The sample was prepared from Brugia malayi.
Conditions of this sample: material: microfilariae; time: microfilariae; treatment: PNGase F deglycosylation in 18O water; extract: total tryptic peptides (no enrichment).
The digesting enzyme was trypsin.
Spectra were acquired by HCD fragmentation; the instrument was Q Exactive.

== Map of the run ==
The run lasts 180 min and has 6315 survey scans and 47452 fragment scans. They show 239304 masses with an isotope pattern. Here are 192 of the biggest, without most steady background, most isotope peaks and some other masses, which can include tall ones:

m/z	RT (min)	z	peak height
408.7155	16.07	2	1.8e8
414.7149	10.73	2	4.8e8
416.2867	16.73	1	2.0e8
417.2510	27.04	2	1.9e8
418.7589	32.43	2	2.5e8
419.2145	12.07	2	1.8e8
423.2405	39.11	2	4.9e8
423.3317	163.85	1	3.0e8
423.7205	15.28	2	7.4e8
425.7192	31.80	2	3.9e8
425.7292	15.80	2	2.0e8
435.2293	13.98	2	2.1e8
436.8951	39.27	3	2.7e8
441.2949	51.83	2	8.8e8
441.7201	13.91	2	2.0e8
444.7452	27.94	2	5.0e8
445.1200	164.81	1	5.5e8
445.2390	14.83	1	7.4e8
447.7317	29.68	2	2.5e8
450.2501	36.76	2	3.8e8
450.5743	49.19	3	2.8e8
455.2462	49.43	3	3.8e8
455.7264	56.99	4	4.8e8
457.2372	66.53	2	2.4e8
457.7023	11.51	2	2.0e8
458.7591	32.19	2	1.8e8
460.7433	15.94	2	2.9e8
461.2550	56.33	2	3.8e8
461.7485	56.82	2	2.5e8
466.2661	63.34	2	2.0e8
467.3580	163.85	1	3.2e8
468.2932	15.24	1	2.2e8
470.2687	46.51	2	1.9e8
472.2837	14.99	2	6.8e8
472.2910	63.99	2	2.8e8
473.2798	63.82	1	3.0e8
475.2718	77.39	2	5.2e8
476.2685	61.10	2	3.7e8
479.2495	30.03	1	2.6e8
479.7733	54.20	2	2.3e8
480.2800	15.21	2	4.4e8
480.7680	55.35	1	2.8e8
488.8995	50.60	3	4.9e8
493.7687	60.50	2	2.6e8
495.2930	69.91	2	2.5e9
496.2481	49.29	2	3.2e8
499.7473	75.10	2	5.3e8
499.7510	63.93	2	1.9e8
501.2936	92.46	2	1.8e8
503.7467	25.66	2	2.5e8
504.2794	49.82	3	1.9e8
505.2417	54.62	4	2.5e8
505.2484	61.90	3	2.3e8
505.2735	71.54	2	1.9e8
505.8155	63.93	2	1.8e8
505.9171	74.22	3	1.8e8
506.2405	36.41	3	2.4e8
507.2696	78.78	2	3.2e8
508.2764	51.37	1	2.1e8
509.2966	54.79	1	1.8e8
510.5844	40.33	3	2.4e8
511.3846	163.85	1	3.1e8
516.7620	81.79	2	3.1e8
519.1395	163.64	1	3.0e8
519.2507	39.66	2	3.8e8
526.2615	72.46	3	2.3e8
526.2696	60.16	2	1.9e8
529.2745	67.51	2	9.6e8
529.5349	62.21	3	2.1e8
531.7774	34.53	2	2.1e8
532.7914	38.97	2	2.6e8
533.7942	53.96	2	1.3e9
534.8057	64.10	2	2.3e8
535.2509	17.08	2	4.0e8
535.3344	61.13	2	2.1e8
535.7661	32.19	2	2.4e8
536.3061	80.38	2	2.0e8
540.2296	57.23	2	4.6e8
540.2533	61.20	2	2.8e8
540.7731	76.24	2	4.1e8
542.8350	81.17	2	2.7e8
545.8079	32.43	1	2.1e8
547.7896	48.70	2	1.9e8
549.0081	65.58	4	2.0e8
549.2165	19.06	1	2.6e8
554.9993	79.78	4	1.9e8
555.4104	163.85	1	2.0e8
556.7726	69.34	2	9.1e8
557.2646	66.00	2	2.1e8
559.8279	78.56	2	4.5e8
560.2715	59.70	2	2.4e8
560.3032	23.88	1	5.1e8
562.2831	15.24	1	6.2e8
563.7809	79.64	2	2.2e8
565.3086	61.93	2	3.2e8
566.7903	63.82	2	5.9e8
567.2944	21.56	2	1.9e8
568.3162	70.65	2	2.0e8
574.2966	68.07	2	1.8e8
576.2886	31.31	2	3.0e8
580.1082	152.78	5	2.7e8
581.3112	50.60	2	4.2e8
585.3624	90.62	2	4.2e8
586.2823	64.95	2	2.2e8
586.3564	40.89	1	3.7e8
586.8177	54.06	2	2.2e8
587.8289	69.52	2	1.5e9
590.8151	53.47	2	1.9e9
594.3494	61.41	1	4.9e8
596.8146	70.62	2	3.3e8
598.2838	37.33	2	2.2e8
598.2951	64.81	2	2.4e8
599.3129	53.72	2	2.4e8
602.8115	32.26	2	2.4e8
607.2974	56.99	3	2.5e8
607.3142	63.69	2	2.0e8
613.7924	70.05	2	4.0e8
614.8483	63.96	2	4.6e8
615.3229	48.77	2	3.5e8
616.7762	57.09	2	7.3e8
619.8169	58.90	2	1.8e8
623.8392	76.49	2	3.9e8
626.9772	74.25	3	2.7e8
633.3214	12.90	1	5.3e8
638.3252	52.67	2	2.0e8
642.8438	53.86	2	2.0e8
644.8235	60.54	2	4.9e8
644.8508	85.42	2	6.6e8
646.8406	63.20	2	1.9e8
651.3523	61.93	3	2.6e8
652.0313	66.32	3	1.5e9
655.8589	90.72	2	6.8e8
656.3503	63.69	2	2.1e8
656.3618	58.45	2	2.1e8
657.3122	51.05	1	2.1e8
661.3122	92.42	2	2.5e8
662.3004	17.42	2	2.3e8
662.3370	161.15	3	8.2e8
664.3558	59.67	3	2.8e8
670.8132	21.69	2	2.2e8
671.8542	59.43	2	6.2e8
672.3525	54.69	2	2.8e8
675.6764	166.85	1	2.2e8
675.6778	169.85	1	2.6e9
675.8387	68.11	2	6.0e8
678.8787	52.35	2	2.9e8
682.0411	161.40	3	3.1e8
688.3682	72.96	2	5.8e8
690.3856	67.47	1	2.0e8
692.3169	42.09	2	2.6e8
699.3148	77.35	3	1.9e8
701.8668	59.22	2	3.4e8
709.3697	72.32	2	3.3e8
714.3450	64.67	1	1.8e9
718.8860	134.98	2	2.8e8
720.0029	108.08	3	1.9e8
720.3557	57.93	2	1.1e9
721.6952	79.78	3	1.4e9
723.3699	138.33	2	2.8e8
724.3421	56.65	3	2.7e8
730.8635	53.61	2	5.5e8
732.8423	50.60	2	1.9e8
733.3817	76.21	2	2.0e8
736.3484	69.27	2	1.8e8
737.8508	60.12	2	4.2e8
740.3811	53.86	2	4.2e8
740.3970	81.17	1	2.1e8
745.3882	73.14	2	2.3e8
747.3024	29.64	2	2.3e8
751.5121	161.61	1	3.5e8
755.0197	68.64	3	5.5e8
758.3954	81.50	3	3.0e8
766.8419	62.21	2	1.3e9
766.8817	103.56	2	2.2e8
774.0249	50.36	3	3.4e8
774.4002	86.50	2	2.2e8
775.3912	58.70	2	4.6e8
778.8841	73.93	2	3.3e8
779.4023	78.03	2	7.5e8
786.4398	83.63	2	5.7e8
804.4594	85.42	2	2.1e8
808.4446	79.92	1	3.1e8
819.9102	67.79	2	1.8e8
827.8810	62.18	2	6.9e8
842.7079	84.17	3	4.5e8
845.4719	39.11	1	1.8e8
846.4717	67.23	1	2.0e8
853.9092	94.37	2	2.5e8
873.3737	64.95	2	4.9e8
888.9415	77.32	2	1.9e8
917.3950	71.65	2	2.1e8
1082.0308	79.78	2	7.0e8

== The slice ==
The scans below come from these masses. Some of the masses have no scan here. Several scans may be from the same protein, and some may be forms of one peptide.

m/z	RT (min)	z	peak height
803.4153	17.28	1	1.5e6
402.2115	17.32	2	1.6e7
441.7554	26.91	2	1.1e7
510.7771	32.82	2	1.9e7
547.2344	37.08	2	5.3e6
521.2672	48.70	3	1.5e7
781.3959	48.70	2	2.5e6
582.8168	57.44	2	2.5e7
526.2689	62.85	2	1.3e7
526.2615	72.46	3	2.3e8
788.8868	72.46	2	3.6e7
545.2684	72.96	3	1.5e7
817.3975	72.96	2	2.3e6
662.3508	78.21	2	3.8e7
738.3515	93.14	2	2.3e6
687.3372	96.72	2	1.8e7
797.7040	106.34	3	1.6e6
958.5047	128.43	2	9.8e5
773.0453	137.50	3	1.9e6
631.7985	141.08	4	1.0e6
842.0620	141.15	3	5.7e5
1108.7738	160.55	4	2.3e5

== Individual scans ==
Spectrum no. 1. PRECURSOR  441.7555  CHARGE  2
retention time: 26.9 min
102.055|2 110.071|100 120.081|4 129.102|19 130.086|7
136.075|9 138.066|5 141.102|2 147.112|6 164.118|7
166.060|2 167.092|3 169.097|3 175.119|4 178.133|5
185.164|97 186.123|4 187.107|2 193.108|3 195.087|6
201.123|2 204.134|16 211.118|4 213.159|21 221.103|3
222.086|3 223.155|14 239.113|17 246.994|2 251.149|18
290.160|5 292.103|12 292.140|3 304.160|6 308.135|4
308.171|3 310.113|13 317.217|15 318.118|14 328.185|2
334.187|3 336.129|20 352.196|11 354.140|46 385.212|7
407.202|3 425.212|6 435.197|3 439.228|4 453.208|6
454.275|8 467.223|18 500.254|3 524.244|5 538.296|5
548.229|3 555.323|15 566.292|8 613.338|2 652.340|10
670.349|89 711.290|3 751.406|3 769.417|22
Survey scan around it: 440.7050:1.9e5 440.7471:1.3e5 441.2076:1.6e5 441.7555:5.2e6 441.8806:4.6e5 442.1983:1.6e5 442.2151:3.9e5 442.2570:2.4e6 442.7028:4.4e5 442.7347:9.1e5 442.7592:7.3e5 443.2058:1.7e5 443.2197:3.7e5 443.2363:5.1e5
Leading candidate: LVDTHLGK (0.99)
Protein: BMA-UNC-54 (bma-unc-54.2, A0A0K0JD94)
Assignments: 110.071 is imm(H) | 185.164 is a2 | 670.349 is y6 | 354.140 is int(DTH) | 769.417 is y7 | 213.159 is b2 | 336.129 is int(DTH-18) | 129.102 is y1-18 | 467.223 is int(DTHL) | 251.149 is int(HL) | 239.113 is int(TH) | 204.134 is y2 | 555.323 is y5 | 317.217 is y3 | 223.155 is int(HL-28) | 352.196 is int(THL) | 652.340 is y6-18 | 566.292 is b5 | 454.275 is y4 | 130.086 is y1-17 | 385.212 is y7^2+ | 147.112 is y1 | 453.208 is int(VDTH) | 538.296 is y5-17 | 211.118 is int(TH-28) | 186.123 is y2-18 | 334.187 is int(THL-18) | 221.103 is int(TH-18) | 751.406 is y7-18 | 308.171 is int(HLG) | 328.185 is b3 | 187.107 is y2-17

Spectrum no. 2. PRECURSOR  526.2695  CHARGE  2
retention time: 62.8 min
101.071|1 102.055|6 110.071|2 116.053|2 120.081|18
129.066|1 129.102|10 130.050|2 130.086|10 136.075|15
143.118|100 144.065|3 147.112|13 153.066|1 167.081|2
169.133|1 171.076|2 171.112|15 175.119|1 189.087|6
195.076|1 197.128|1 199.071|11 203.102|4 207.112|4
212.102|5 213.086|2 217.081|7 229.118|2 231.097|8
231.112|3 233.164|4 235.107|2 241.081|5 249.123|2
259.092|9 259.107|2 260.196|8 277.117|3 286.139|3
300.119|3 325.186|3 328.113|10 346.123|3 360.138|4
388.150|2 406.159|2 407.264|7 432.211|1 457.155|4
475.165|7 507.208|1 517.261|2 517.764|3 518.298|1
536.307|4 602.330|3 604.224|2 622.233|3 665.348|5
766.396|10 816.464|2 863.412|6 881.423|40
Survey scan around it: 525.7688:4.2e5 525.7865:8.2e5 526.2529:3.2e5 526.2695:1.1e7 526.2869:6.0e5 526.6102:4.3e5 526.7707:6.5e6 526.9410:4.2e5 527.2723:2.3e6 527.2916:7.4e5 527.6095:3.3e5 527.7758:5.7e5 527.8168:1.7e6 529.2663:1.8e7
Leading candidate: GIDTEEFLK (0.99)
Protein: BMA-UNC-54 (bma-unc-54.2, A0A0K0JD94)
Assignments: 143.118 is a2 | 881.423 is y7 | 120.081 is imm(F) | 171.112 is b2 | 147.112 is y1 | 199.071 is int(DT-18) | 328.113 is int(DTE-18) | 129.102 is y1-18 | 130.086 is y1-17 | 766.396 is y6 | 259.092 is int(EE) | 231.097 is int(TE) | 260.196 is y2 | 217.081 is int(DT) | 475.165 is int(DTEE) | 407.264 is y3 | 863.412 is y7-18 | 102.055 is imm(E) | 189.087 is int(DT-28) | 241.081 is int(EE-18) | 665.348 is y5 | 536.307 is y4 | 360.138 is int(TEE) | 203.102 is int(TE-28) | 286.139 is b3 | 346.123 is int(DTE) | 277.117 is int(EF) | 517.764 is p-18^2+ isotope | 249.123 is int(EF-28) | 213.086 is int(TE-18) | 517.261 is p-18^2+ | 406.159 is int(EEF) | 229.118 is int(ID) | 388.150 is int(EEF-18) | 259.107 is int(EF-18) | 518.298 is y4-18 | 432.211 is y7-18^2+ | 507.208 is int(TEEF)

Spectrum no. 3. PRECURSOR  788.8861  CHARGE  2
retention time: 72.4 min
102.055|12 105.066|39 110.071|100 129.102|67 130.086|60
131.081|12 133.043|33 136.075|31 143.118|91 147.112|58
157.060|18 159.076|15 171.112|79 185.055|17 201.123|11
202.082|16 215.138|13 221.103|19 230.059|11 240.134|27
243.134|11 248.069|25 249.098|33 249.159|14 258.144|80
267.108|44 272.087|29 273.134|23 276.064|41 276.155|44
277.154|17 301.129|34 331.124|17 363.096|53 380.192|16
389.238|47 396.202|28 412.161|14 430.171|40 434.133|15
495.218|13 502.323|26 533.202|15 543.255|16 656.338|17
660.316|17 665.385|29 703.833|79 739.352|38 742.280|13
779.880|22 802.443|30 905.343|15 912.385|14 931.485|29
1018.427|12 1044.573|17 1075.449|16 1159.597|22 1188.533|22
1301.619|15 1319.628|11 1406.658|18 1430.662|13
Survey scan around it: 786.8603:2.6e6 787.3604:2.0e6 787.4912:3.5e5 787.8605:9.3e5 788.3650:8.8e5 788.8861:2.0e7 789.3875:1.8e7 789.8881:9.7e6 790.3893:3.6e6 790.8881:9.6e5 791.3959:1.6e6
Leading candidate: VASC(+57.02)DIEHYLLEK (0.99)
Protein: BMA-UNC-54 (bma-unc-54.2, A0A0K0JD94)
Assignments: 110.071 is imm(H) | 143.118 is a2 | 258.144 is b3 | 703.833 is y11^2+ | 171.112 is b2 | 129.102 is y1-18 | 130.086 is y1-17 | 147.112 is y1 | 363.096 is int(SC(+57.02)D) | 389.238 is y3 | 276.155 is y2 | 267.108 is int(EH) | 276.064 is int(C(+57.02)D) | 430.171 is int(EHY) | 739.352 is y12^2+ | 301.129 is int(HY) | 133.043 is imm(C(cam)) | 249.098 is int(EH-18) | 136.075 is imm(Y) | 802.443 is y6 | 665.385 is y5 | 931.485 is y7 | 240.134 is b3-18 | 502.323 is y4 | 248.069 is int(SC(+57.02)) | 273.134 is int(HY-28) | 779.880 is p-18^2+ | 1159.597 is y9 | 1188.533 is b10 | 1406.658 is y11 | 1044.573 is y8 | 277.154 is int(YL) | 660.316 is y10^2+ | 380.192 is int(IEH) | 1075.449 is b9 | 543.255 is int(IEHY) | 434.133 is int(ASC(+57.02)D) | 159.076 is int(AS) | 533.202 is b5 | 1301.619 is b11 | 912.385 is b8 | 249.159 is int(YL-28) | 412.161 is int(EHY-18) | 495.218 is int(DIEH) | 215.138 is int(IE-28) | 1430.662 is b12 | 102.055 is imm(E) | 131.081 is int(AS-28) | 243.134 is int(IE) | 1319.628 is y10 | 230.059 is int(SC(+57.02)-18)

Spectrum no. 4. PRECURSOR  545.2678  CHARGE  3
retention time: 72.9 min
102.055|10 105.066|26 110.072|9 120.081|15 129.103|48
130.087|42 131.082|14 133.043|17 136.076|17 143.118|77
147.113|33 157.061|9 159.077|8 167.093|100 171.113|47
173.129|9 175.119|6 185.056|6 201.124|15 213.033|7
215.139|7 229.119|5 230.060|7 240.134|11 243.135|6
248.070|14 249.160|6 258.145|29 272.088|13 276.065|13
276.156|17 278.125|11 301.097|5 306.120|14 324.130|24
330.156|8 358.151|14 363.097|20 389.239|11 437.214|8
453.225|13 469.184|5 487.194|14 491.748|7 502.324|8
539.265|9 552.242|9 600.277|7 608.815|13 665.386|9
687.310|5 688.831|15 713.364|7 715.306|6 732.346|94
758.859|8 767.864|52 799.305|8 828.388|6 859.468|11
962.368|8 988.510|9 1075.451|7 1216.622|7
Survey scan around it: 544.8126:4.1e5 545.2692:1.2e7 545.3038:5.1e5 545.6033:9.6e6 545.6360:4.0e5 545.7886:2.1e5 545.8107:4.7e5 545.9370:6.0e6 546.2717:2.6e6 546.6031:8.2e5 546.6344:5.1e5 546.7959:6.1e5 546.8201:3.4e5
Relative to scan 3, the neutral mass is about 57.02 Da heavier. Recurring here: scan 3's b2, b3, y1, y2, y3, y4 and y5. Moved by the same mass, divided by the ion's charge: scan 3's y6 to 859.468, y7 to 988.510, y9 to 1216.622, y10^2+ to 688.831, y11^2+ to 732.346.
Leading candidate: VASC(+57.02)DIEH(+57.02)YLLEK (0.90)
Protein: BMA-UNC-54 (bma-unc-54.2, A0A0K0JD94)
Assignments: 732.346 is y11^2+ | 143.118 is a2 | 767.864 is y12^2+ | 129.103 is y1-18 | 171.113 is b2 | 130.087 is y1-17 | 147.113 is y1 | 258.145 is b3 | 324.130 is int(EH(+57.02)) | 363.097 is int(SC(+57.02)D) | 276.156 is y2 | 133.043 is imm(C(cam)) | 136.076 is imm(Y) | 201.124 is int(DI-28) | 688.831 is y10^2+ | 131.082 is int(AS-28) | 358.151 is int(H(+57.02)Y) | 487.194 is int(EH(+57.02)Y) | 248.070 is int(SC(+57.02)) | 306.120 is int(EH(+57.02)-18) | 276.065 is int(C(+57.02)D) | 608.815 is y9^2+ | 240.134 is b3-18 | 859.468 is y6 | 389.239 is y3 | 102.055 is imm(E) | 539.265 is p-18^3+ | 988.510 is y7 | 110.072 is imm(H) | 665.386 is y5 | 552.242 is int(DIEH(+57.02)) | 330.156 is int(H(+57.02)Y-28) | 758.859 is y12-18^2+ | 502.324 is y4 | 437.214 is int(IEH(+57.02)) | 159.077 is int(AS) | 600.277 is int(IEH(+57.02)Y) | 1216.622 is y9 | 215.139 is int(IE-28) | 230.060 is int(SC(+57.02)-18) | 243.135 is int(IE) | 469.184 is int(EH(+57.02)Y-18) | 229.119 is int(DI)

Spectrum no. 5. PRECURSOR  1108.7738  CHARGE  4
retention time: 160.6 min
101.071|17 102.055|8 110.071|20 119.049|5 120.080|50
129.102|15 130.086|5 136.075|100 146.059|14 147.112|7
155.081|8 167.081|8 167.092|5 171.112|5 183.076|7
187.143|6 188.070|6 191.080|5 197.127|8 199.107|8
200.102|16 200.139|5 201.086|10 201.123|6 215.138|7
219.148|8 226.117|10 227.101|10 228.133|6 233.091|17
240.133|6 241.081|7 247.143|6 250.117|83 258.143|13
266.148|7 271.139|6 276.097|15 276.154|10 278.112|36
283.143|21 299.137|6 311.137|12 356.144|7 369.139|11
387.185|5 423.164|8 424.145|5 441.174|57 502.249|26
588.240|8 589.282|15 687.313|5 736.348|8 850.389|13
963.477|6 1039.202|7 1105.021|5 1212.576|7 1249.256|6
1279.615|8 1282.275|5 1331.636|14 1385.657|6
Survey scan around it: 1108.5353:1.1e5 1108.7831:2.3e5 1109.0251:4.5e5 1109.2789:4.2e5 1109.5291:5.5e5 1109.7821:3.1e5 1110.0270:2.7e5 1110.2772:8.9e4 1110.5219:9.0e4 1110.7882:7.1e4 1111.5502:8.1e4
Leading candidate: NYYFVAQAELTIDGVNDKEEHQLTDEAFDILNFSPEEK (0.90)
Protein: BMA-UNC-54 (bma-unc-54.2, A0A0K0JD94)
Assignments: 136.075 is imm(Y) | 250.117 is a2 | 441.174 is b3 | 120.080 is imm(F) | 278.112 is b2 | 502.249 is y4 | 283.143 is int(YF-28) | 110.071 is imm(H) | 101.071 is imm(Q) | 200.102 is int(AQ) | 129.102 is y1-18 | 589.282 is y5 | 258.143 is y2-18 | 850.389 is y7 | 311.137 is int(YF) | 227.101 is int(PE) | 276.154 is y2 | 201.086 is int(AE) | 736.348 is y6 | 102.055 is imm(E) | 588.240 is b4 | 199.107 is int(PE-28) | 197.127 is int(LT-18) | 423.164 is b3-18 | 219.148 is int(FV-28) | 356.144 is int(PEE) | 147.112 is y1 | 183.076 is int(AE-18) | 215.138 is int(LT) | 963.477 is y8 | 228.133 is int(LN) | 1385.657 is y36^3+ | 271.139 is int(AQA) | 247.143 is int(FV) | 1249.256 is y33^3+ | 187.143 is int(LT-28) | 130.086 is y1-17 | 200.139 is int(LN-28) | 424.145 is b3-17 | 687.313 is b5 | 387.185 is y3-18 | 171.112 is int(VA) | 1282.275 is y34^3+

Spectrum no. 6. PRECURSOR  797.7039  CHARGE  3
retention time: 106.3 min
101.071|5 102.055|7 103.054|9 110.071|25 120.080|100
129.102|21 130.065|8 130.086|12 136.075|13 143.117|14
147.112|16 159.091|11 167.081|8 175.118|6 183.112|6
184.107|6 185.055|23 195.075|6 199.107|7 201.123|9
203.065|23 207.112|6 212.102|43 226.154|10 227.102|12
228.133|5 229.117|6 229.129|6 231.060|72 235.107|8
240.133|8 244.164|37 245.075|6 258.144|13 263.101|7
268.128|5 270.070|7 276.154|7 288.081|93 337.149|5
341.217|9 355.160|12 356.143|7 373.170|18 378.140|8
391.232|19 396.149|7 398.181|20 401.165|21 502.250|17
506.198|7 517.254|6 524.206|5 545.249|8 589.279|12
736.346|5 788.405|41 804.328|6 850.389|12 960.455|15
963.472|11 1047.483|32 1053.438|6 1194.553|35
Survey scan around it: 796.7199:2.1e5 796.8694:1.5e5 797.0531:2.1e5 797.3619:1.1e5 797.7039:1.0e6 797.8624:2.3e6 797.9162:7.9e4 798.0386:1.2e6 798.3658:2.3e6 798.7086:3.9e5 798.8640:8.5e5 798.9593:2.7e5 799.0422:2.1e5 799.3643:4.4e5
Relative to scan 5, the neutral mass is about 2040.98 Da lighter. The peaks in common include that scan's y1, y2, y4, y5, y6, y7 and y8.
Leading candidate: EEHQLTDEAFDILNFSPEEK (0.99)
Protein: BMA-UNC-54 (bma-unc-54.2, A0A0K0JD94)
Assignments: 120.080 is imm(F) | 110.071 is imm(H) | 129.102 is y1-18 | 502.250 is y4 | 147.112 is y1 | 258.144 is y2-18 | 850.389 is y7 | 130.086 is y1-17 | 589.279 is y5 | 963.472 is y8 | 341.217 is int(ILN) | 378.140 is b3-18 | 506.198 is b4-18 | 102.055 is a1 | 356.143 is int(PEE) | 276.154 is y2 | 396.149 is b3 | 1053.438 is b9 | 101.071 is imm(Q) | 524.206 is b4 | 736.346 is y6

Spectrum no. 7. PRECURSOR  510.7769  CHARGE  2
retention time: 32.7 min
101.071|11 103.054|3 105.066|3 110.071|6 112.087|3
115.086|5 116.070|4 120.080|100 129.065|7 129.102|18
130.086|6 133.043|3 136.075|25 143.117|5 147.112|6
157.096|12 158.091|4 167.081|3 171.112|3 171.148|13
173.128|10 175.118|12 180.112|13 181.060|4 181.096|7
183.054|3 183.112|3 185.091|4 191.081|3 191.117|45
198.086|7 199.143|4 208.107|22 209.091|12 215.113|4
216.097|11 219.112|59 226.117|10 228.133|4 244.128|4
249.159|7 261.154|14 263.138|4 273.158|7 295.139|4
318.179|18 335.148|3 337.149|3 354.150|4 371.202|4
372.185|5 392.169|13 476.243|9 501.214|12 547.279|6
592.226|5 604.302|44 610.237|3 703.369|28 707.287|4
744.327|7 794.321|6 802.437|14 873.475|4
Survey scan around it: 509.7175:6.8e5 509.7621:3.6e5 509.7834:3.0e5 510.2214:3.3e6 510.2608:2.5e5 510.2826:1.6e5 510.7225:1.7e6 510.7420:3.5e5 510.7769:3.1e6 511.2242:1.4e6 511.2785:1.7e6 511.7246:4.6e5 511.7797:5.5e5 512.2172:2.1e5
Leading candidate: FAVVGASQNK (0.99)
Protein: BMA-UNC-54 (bma-unc-54.2, A0A0K0JD94)
Assignments: 120.080 is imm(F) | 219.112 is b2 | 191.117 is a2 | 604.302 is y6 | 703.369 is y7 | 318.179 is b3 | 129.102 is y1-18 | 802.437 is y8 | 261.154 is y2 | 171.148 is int(VV-28) | 157.096 is int(VG) | 101.071 is imm(Q) | 216.097 is int(SQ) | 476.243 is y4 | 198.086 is int(SQ-18) | 129.065 is int(GA) | 147.112 is y1 | 130.086 is y1-17 | 547.279 is y5 | 143.117 is int(AV-28) | 372.185 is y3-17 | 244.128 is y2-17 | 228.133 is int(VGA) | 199.143 is int(VV) | 371.202 is y3-18 | 873.475 is y9 | 171.112 is int(AV)

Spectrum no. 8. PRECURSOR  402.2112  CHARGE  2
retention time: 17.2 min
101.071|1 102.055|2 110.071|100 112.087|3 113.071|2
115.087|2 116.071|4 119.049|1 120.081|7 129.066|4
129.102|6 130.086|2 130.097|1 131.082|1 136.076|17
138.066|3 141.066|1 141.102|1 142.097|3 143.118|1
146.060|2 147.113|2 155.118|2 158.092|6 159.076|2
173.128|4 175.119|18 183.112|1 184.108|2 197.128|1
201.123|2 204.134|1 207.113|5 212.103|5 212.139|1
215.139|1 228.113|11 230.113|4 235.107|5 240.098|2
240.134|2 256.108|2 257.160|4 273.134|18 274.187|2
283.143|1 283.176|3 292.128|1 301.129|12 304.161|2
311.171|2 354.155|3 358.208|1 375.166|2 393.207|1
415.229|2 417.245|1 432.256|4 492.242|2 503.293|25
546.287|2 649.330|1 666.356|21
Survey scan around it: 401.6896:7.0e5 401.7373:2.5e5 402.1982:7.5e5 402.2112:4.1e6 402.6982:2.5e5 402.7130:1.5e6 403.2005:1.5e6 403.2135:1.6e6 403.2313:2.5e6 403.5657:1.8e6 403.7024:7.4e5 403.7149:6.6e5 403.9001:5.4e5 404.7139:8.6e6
Leading candidate: HYAGTVR (0.99)
Protein: BMA-UNC-54 (bma-unc-54.2, A0A0K0JD94)
Assignments: 110.071 is imm(H) | 503.293 is y5 | 666.356 is y6 | 175.119 is y1 | 273.134 is a2 | 136.076 is imm(Y) | 301.129 is b2 | 158.092 is y1-17 | 207.113 is int(YA-28) | 212.103 is int(AGT-18) | 235.107 is int(YA) | 173.128 is int(TV-28) | 257.160 is y2-17 | 432.256 is y4 | 230.113 is int(AGT) | 129.066 is int(AG) | 354.155 is b3-18 | 112.087 is imm(R-17) | 159.076 is int(GT) | 415.229 is y4-17 | 274.187 is y2 | 201.123 is int(TV) | 101.071 is int(AG-28) | 292.128 is int(YAG) | 141.066 is int(GT-18) | 131.082 is int(GT-28) | 358.208 is y3-17 | 183.112 is int(TV-18) | 649.330 is y6-17 | 393.207 is p-18^2+

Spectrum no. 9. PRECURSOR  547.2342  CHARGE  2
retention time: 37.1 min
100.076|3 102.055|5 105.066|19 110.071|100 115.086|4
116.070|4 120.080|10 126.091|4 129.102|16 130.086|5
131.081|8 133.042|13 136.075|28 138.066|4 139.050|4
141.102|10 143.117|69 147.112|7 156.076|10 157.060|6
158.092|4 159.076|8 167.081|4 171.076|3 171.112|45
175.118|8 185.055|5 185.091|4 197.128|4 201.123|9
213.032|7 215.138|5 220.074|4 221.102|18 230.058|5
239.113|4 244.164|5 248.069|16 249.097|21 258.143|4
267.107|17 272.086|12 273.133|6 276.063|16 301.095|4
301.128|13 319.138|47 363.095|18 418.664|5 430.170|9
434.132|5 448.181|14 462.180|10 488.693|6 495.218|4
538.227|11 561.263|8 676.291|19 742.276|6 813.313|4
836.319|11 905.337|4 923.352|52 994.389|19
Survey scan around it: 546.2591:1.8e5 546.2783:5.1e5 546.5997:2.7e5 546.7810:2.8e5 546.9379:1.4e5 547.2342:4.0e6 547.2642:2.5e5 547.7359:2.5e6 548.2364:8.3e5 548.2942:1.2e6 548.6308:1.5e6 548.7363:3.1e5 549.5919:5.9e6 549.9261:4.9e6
Against scan 3, this peptide measures about 483.30 Da lighter. Recurring here: scan 3's b2 and b3. Shifted by that mass: scan 3's y6 to 319.138 (y2 here), y7 to 448.181 (y3 here), y8 to 561.263 (y4 here), y9 to 676.291 (y5 here), y10 to 836.319 (y6 here).
Leading candidate: VASC(+57.02)DIEHY (0.99)
Protein: BMA-UNC-54 (bma-unc-54.2, A0A0K0JD94)
Assignments: 110.071 is imm(H) | 143.117 is a2 | 923.352 is y7 | 319.138 is y2 | 171.112 is b2 | 136.075 is imm(Y) | 249.097 is int(EH-18) | 676.291 is y5 | 994.389 is y8 | 363.095 is int(SC(+57.02)D) | 267.107 is int(EH) | 276.063 is int(C(+57.02)D) | 248.069 is int(SC(+57.02)) | 448.181 is y3 | 301.128 is y2-18 | 133.042 is imm(C(cam)) | 836.319 is y6 | 538.227 is p-18^2+ | 462.180 is y7^2+ | 430.170 is y3-18 | 159.076 is int(AS) | 561.263 is y4 | 131.081 is int(AS-28) | 488.693 is y8-18^2+ | 434.132 is int(ASC(+57.02)D) | 418.664 is y6^2+ | 102.055 is imm(E) | 230.058 is int(SC(+57.02)-18) | 258.143 is b3 | 905.337 is y7-18 | 495.218 is int(DIEH) | 239.113 is int(EH-28) | 220.074 is int(SC(+57.02)-28)

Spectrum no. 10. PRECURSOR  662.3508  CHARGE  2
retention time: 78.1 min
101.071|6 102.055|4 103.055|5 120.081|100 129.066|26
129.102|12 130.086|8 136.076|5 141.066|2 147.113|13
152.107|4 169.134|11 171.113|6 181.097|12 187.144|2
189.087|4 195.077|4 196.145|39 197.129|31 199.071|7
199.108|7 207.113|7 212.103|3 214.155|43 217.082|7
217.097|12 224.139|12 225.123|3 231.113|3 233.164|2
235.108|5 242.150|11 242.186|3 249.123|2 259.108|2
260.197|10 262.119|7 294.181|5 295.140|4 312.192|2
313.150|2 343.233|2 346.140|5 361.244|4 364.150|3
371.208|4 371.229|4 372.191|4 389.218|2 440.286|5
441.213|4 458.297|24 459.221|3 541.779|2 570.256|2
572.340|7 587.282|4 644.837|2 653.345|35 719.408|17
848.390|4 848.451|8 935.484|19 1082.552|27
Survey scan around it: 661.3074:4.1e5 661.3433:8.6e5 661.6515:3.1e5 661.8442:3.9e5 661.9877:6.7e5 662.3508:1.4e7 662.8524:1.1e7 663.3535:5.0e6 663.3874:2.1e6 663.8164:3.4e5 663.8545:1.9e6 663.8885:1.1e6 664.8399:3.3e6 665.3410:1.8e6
Leading candidate: QIFSEFNPTLK (0.99)
Protein: BMA-UNC-54 (bma-unc-54.2, A0A0K0JD94)
Assignments: 120.081 is imm(F) | 214.155 is a2 | 653.345 is p-18^2+ | 1082.552 is y9 | 458.297 is y4 | 935.484 is y8 | 719.408 is y6 | 147.113 is y1 | 224.139 is b2-18 | 181.097 is int(PT-18) | 217.097 is int(FS-18) | 129.102 is y1-18 | 242.150 is b2 | 260.197 is y2 | 130.086 is y1-17 | 848.451 is y7 | 199.071 is int(SE-18) | 199.108 is int(PT) | 572.340 is y5 | 207.113 is int(FS-28) | 217.082 is int(SE) | 262.119 is int(FN) | 171.113 is int(PT-28) | 101.071 is a1 | 346.140 is int(FSE-18) | 235.108 is int(FS) | 294.181 is int(PTL-18) | 440.286 is y4-18 | 371.208 is b3-18 | 587.282 is b5-18 | 372.191 is b3-17 | 848.390 is b7-18 | 102.055 is imm(E) | 295.140 is int(NPT-18) | 361.244 is y3 | 189.087 is int(SE-28) | 212.103 is int(NP) | 364.150 is int(FSE) | 225.123 is b2-17 | 242.186 is y2-18 | 459.221 is b4-17 | 312.192 is int(PTL) | 541.779 is y9^2+ | 343.233 is y3-18 | 313.150 is int(NPT) | 389.218 is b3

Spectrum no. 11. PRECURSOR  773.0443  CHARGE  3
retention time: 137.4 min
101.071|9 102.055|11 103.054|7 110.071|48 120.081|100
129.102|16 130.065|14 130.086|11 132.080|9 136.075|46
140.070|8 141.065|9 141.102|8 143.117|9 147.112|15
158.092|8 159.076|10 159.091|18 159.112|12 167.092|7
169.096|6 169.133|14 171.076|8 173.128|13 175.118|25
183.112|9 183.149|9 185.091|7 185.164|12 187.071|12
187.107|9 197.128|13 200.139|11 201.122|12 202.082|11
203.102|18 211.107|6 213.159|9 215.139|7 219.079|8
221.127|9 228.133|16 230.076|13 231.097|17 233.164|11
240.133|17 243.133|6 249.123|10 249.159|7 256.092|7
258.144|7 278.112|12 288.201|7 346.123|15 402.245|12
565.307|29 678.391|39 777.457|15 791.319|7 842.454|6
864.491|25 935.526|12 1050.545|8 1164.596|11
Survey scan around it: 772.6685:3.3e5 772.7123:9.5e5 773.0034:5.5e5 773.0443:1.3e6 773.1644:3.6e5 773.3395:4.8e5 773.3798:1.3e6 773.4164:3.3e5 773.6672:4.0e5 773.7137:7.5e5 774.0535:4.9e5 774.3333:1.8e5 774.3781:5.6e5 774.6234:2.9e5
Leading candidate: TEDMSNLTFLNDASVLYNLR via the M+1 peak (0.99)
Protein: BMA-UNC-54 (bma-unc-54.2, A0A0K0JD94)
Assignments: 120.081 is imm(F) | 136.075 is imm(Y) | 678.391 is y5 | 565.307 is y4 | 864.491 is y7 | 175.118 is y1 | 203.102 is a2 | 231.097 is b2 | 240.133 is int(ASV-18) | 228.133 is int(NL) | 777.457 is y6 | 346.123 is b3 | 197.128 is int(LT-18) | 230.076 is int(ND) | 402.245 is y3 | 185.164 is int(VL-28) | 187.071 is int(DA) | 935.526 is y8 | 159.112 is int(SV-28) | 278.112 is int(YN) | 200.139 is int(NL-28) | 1164.596 is y10 | 102.055 is imm(E) | 202.082 is int(SN) | 249.123 is int(TF) | 159.076 is int(AS) | 221.127 is int(TF-28) | 187.107 is int(SV) | 213.159 is int(VL) | 141.065 is int(AS-18) | 1050.545 is y9 | 219.079 is int(MS) | 158.092 is y1-17 | 215.139 is int(LT) | 258.144 is int(ASV) | 288.201 is y2 | 791.319 is b7 | 169.096 is int(SV-18)

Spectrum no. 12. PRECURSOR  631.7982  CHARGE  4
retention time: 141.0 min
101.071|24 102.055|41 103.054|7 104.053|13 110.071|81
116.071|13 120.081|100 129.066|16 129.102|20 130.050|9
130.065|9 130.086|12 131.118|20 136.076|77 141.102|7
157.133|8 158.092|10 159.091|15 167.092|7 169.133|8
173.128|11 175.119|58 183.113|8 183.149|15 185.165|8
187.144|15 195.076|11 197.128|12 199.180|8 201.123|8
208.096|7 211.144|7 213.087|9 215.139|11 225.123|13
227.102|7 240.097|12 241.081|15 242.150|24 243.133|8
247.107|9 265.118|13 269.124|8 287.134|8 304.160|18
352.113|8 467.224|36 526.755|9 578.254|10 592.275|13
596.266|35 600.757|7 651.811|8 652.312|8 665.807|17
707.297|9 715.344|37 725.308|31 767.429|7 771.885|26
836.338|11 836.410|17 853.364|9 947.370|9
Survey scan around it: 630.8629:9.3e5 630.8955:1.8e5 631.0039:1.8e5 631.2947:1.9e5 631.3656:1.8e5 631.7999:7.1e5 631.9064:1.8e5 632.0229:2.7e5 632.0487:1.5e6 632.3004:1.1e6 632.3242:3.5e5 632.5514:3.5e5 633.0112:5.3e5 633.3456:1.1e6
Leading candidate: LQQFFNHHMFVLEQEEYER (0.99)
Protein: BMA-UNC-54 (bma-unc-54.2, A0A0K0JD94)
Assignments: 120.081 is imm(F) | 110.071 is imm(H) | 136.076 is imm(Y) | 175.119 is y1 | 102.055 is imm(E) | 715.344 is b11^2+ | 467.224 is y3 | 596.266 is y4 | 725.308 is y5 | 771.885 is b12^2+ | 242.150 is b2 | 101.071 is imm(Q) | 304.160 is y2 | 836.410 is b13^2+ | 665.807 is b10^2+ | 592.275 is b9^2+ | 104.053 is imm(M) | 225.123 is b2-17 | 836.338 is y6-17 | 215.139 is int(LE-28) | 578.254 is y4-18 | 158.092 is y1-17 | 707.297 is y5-18 | 526.755 is b8^2+ | 853.364 is y6 | 243.133 is int(LE) | 287.134 is y2-17

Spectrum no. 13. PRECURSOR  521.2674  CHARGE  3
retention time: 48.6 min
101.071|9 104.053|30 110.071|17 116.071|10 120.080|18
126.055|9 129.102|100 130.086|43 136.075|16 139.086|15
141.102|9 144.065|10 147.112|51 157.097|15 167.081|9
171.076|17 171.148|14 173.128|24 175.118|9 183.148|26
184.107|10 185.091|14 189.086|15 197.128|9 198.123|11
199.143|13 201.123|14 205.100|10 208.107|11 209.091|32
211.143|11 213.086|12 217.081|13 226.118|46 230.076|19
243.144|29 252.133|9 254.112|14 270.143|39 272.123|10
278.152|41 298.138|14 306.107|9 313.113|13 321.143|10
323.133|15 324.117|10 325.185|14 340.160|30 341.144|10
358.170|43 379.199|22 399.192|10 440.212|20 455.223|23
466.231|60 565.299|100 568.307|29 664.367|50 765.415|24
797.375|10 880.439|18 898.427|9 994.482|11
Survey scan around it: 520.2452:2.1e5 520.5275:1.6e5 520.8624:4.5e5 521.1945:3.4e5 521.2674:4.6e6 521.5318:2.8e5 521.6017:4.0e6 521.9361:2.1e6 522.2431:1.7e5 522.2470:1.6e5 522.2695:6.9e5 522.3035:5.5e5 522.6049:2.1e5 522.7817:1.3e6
Leading candidate: NKDPLNDTVVSTMK (0.99)
Protein: BMA-UNC-54 (bma-unc-54.2, A0A0K0JD94)
Assignments: 129.102 is y1-18 | 565.299 is y5 | 466.231 is y4 | 147.112 is y1 | 664.367 is y6 | 226.118 is b2-17 | 130.086 is y1-17 | 358.170 is b3 | 278.152 is y2 | 340.160 is b3-18 | 104.053 is imm(M) | 243.144 is b2 | 568.307 is b5 | 183.148 is int(PL-28) | 173.128 is int(TV-28) | 765.415 is y7 | 455.223 is b4 | 379.199 is y3 | 440.212 is int(DPLN) | 230.076 is int(ND) | 880.439 is y8 | 171.076 is b3-17^2+ | 189.086 is int(ST) | 185.091 is int(DP-28) | 325.185 is int(PLN) | 201.123 is int(TV) | 171.148 is int(VV-28) | 199.143 is int(VV) | 217.081 is int(DT) | 213.086 is int(DP) | 994.482 is y9 | 211.143 is int(PL) | 797.375 is b7 | 399.192 is b7^2+ | 341.144 is b3-17 | 898.427 is b8

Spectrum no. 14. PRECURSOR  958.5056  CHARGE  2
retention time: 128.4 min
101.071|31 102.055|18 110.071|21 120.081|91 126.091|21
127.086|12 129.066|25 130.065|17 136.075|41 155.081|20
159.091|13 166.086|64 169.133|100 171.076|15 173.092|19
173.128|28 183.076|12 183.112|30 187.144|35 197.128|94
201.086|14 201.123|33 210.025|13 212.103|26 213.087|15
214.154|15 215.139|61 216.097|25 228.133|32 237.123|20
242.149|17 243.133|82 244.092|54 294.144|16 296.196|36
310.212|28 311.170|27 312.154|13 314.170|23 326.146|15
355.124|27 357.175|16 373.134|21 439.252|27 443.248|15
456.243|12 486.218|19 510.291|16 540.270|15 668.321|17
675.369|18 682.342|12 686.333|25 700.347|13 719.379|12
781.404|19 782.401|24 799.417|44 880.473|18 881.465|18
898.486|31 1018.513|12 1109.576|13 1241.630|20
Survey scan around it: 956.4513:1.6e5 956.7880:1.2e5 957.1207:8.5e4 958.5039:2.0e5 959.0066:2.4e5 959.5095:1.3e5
Leading candidate: VTLEDQIVQTNPVLEAF (0.99)
Protein: BMA-UNC-54 (bma-unc-54.2, A0A0K0JD94)
Assignments: 120.081 is imm(F) | 166.086 is y1 | 799.417 is b7 | 296.196 is b3-18 | 201.123 is b2 | 898.486 is b8 | 101.071 is imm(Q) | 183.112 is b2-18 | 310.212 is int(PVL) | 173.128 is a2 | 355.124 is int(EDQ-18) | 311.170 is int(NPV) | 439.252 is int(PVLE) | 686.333 is b6 | 314.170 is int(LEA) | 373.134 is int(EDQ) | 1241.630 is b11 | 237.123 is y2 | 486.218 is int(LEDQ) | 781.404 is b7-18 | 881.465 is b8-17 | 102.055 is imm(E) | 880.473 is b8-18 | 675.369 is y6 | 668.321 is b6-18 | 357.175 is int(DQI) | 510.291 is int(PVLEA) | 443.248 is b4 | 540.270 is b5-18 | 1109.576 is b10-18 | 456.243 is int(DQIV) | 1018.513 is y9

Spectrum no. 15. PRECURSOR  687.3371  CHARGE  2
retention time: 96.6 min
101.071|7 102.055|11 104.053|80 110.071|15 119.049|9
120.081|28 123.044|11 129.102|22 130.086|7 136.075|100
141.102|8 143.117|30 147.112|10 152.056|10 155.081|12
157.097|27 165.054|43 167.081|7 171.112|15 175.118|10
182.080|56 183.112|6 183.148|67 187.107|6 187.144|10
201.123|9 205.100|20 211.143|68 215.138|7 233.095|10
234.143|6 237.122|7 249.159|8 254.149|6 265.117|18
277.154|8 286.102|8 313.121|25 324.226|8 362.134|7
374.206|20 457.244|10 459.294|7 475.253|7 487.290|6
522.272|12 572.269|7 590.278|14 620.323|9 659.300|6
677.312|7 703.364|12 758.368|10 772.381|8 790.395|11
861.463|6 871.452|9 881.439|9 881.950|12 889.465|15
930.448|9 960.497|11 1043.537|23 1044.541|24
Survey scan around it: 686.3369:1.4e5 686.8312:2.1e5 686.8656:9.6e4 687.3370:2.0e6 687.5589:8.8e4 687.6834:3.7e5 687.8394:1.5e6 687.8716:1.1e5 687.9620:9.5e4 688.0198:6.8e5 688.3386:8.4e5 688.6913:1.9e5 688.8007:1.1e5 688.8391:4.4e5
Leading candidate: LPIYTDSVATMY (0.99)
Protein: BMA-UNC-54 (bma-unc-54.2, A0A0K0JD94)
Assignments: 136.075 is imm(Y) | 104.053 is imm(M) | 211.143 is b2 | 183.148 is a2 | 182.080 is y1 | 143.117 is int(VA-28) | 313.121 is y2 | 1044.541 is b10-18 isotope | 1043.537 is b10-18 | 374.206 is int(PIY) | 205.100 is int(TM-28) | 265.117 is int(YT) | 171.112 is int(VA) | 889.465 is b8 | 590.278 is int(PIYTD) | 703.364 is b6 | 790.395 is b7 | 960.497 is b9 | 233.095 is int(TM) | 871.452 is b8-18 | 324.226 is b3 | 772.381 is b7-18 | 249.159 is int(IY-28) | 277.154 is int(IY) | 459.294 is a4 | 475.253 is int(PIYT) | 677.312 is int(PIYTDS) | 237.122 is int(YT-28) | 187.107 is int(SV) | 861.463 is a8 | 487.290 is b4

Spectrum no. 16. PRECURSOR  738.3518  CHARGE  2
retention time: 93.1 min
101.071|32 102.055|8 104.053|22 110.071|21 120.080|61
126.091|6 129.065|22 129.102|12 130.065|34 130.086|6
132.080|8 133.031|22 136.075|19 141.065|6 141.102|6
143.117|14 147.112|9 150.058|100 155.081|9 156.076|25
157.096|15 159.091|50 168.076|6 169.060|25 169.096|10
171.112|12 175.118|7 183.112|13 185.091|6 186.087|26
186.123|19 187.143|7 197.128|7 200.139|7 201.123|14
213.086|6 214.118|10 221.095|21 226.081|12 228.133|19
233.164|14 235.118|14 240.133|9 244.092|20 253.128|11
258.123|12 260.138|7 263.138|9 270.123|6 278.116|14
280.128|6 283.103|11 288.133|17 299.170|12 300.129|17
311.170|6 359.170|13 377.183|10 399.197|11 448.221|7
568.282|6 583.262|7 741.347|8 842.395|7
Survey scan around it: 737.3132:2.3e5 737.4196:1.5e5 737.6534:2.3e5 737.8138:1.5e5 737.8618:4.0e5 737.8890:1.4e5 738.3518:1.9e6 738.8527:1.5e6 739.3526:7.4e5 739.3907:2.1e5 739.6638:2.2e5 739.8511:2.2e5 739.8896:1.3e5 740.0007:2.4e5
Leading candidate: GQNVDQVTWAVGAM (0.99)
Protein: BMA-UNC-54 (bma-unc-54.2, A0A0K0JD94)
Assignments: 150.058 is y1 | 159.091 is imm(W) | 101.071 is imm(Q) | 186.087 is b2 | 169.060 is b2-17 | 104.053 is imm(M) | 221.095 is y2 | 228.133 is int(AVG) | 300.129 is b3 | 278.116 is y3 | 359.170 is int(TWA) | 299.170 is int(AVGA) | 283.103 is b3-17 | 399.197 is b4 | 377.183 is y4 | 741.347 is b7 | 448.221 is y5 | 842.395 is b8 | 168.076 is b2-18

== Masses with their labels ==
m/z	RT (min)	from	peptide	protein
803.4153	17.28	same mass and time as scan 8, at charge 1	HYAGTVR	bma-unc-54.2
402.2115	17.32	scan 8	HYAGTVR	bma-unc-54.2
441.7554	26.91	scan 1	LVDTHLGK	bma-unc-54.2
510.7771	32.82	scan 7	FAVVGASQNK	bma-unc-54.2
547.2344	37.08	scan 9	VASC(+57.02)DIEHY	bma-unc-54.2
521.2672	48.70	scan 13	NKDPLNDTVVSTMK	bma-unc-54.2
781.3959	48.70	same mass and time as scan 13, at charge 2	NKDPLNDTVVSTMK	bma-unc-54.2
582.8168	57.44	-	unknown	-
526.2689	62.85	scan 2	GIDTEEFLK	bma-unc-54.2
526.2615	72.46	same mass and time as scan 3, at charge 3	VASC(+57.02)DIEHYLLEK	bma-unc-54.2
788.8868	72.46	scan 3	VASC(+57.02)DIEHYLLEK	bma-unc-54.2
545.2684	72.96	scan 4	VASC(+57.02)DIEH(+57.02)YLLEK	bma-unc-54.2
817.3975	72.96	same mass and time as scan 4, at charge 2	VASC(+57.02)DIEH(+57.02)YLLEK	bma-unc-54.2
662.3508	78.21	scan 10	QIFSEFNPTLK	bma-unc-54.2
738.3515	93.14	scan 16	GQNVDQVTWAVGAM	bma-unc-54.2
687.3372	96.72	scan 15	LPIYTDSVATMY	bma-unc-54.2
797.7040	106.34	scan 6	EEHQLTDEAFDILNFSPEEK	bma-unc-54.2
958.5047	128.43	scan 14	VTLEDQIVQTNPVLEAF	bma-unc-54.2
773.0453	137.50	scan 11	TEDMSNLTFLNDASVLYNLR via the M+1 peak	bma-unc-54.2
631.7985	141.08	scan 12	LQQFFNHHMFVLEQEEYER	bma-unc-54.2
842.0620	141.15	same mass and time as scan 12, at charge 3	LQQFFNHHMFVLEQEEYER	bma-unc-54.2
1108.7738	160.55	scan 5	NYYFVAQAELTIDGVNDKEEHQLTDEAFDILNFSPEEK	bma-unc-54.2

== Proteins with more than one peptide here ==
- Scans 1, 2, 3, 4, 5, 6, 7, 8, 9, 10, 11, 12, 13, 14, 15 and 16: 15 peptides of BMA-UNC-54 (bma-unc-54.2, A0A0K0JD94). These scans cover residues 88-107, 132-143, 196-205, 212-228, 256-268, 286-296, 307-344, 387-395, 412-425, 484-502, 551-558, 581-587 and 597-610 of its 1957 residues.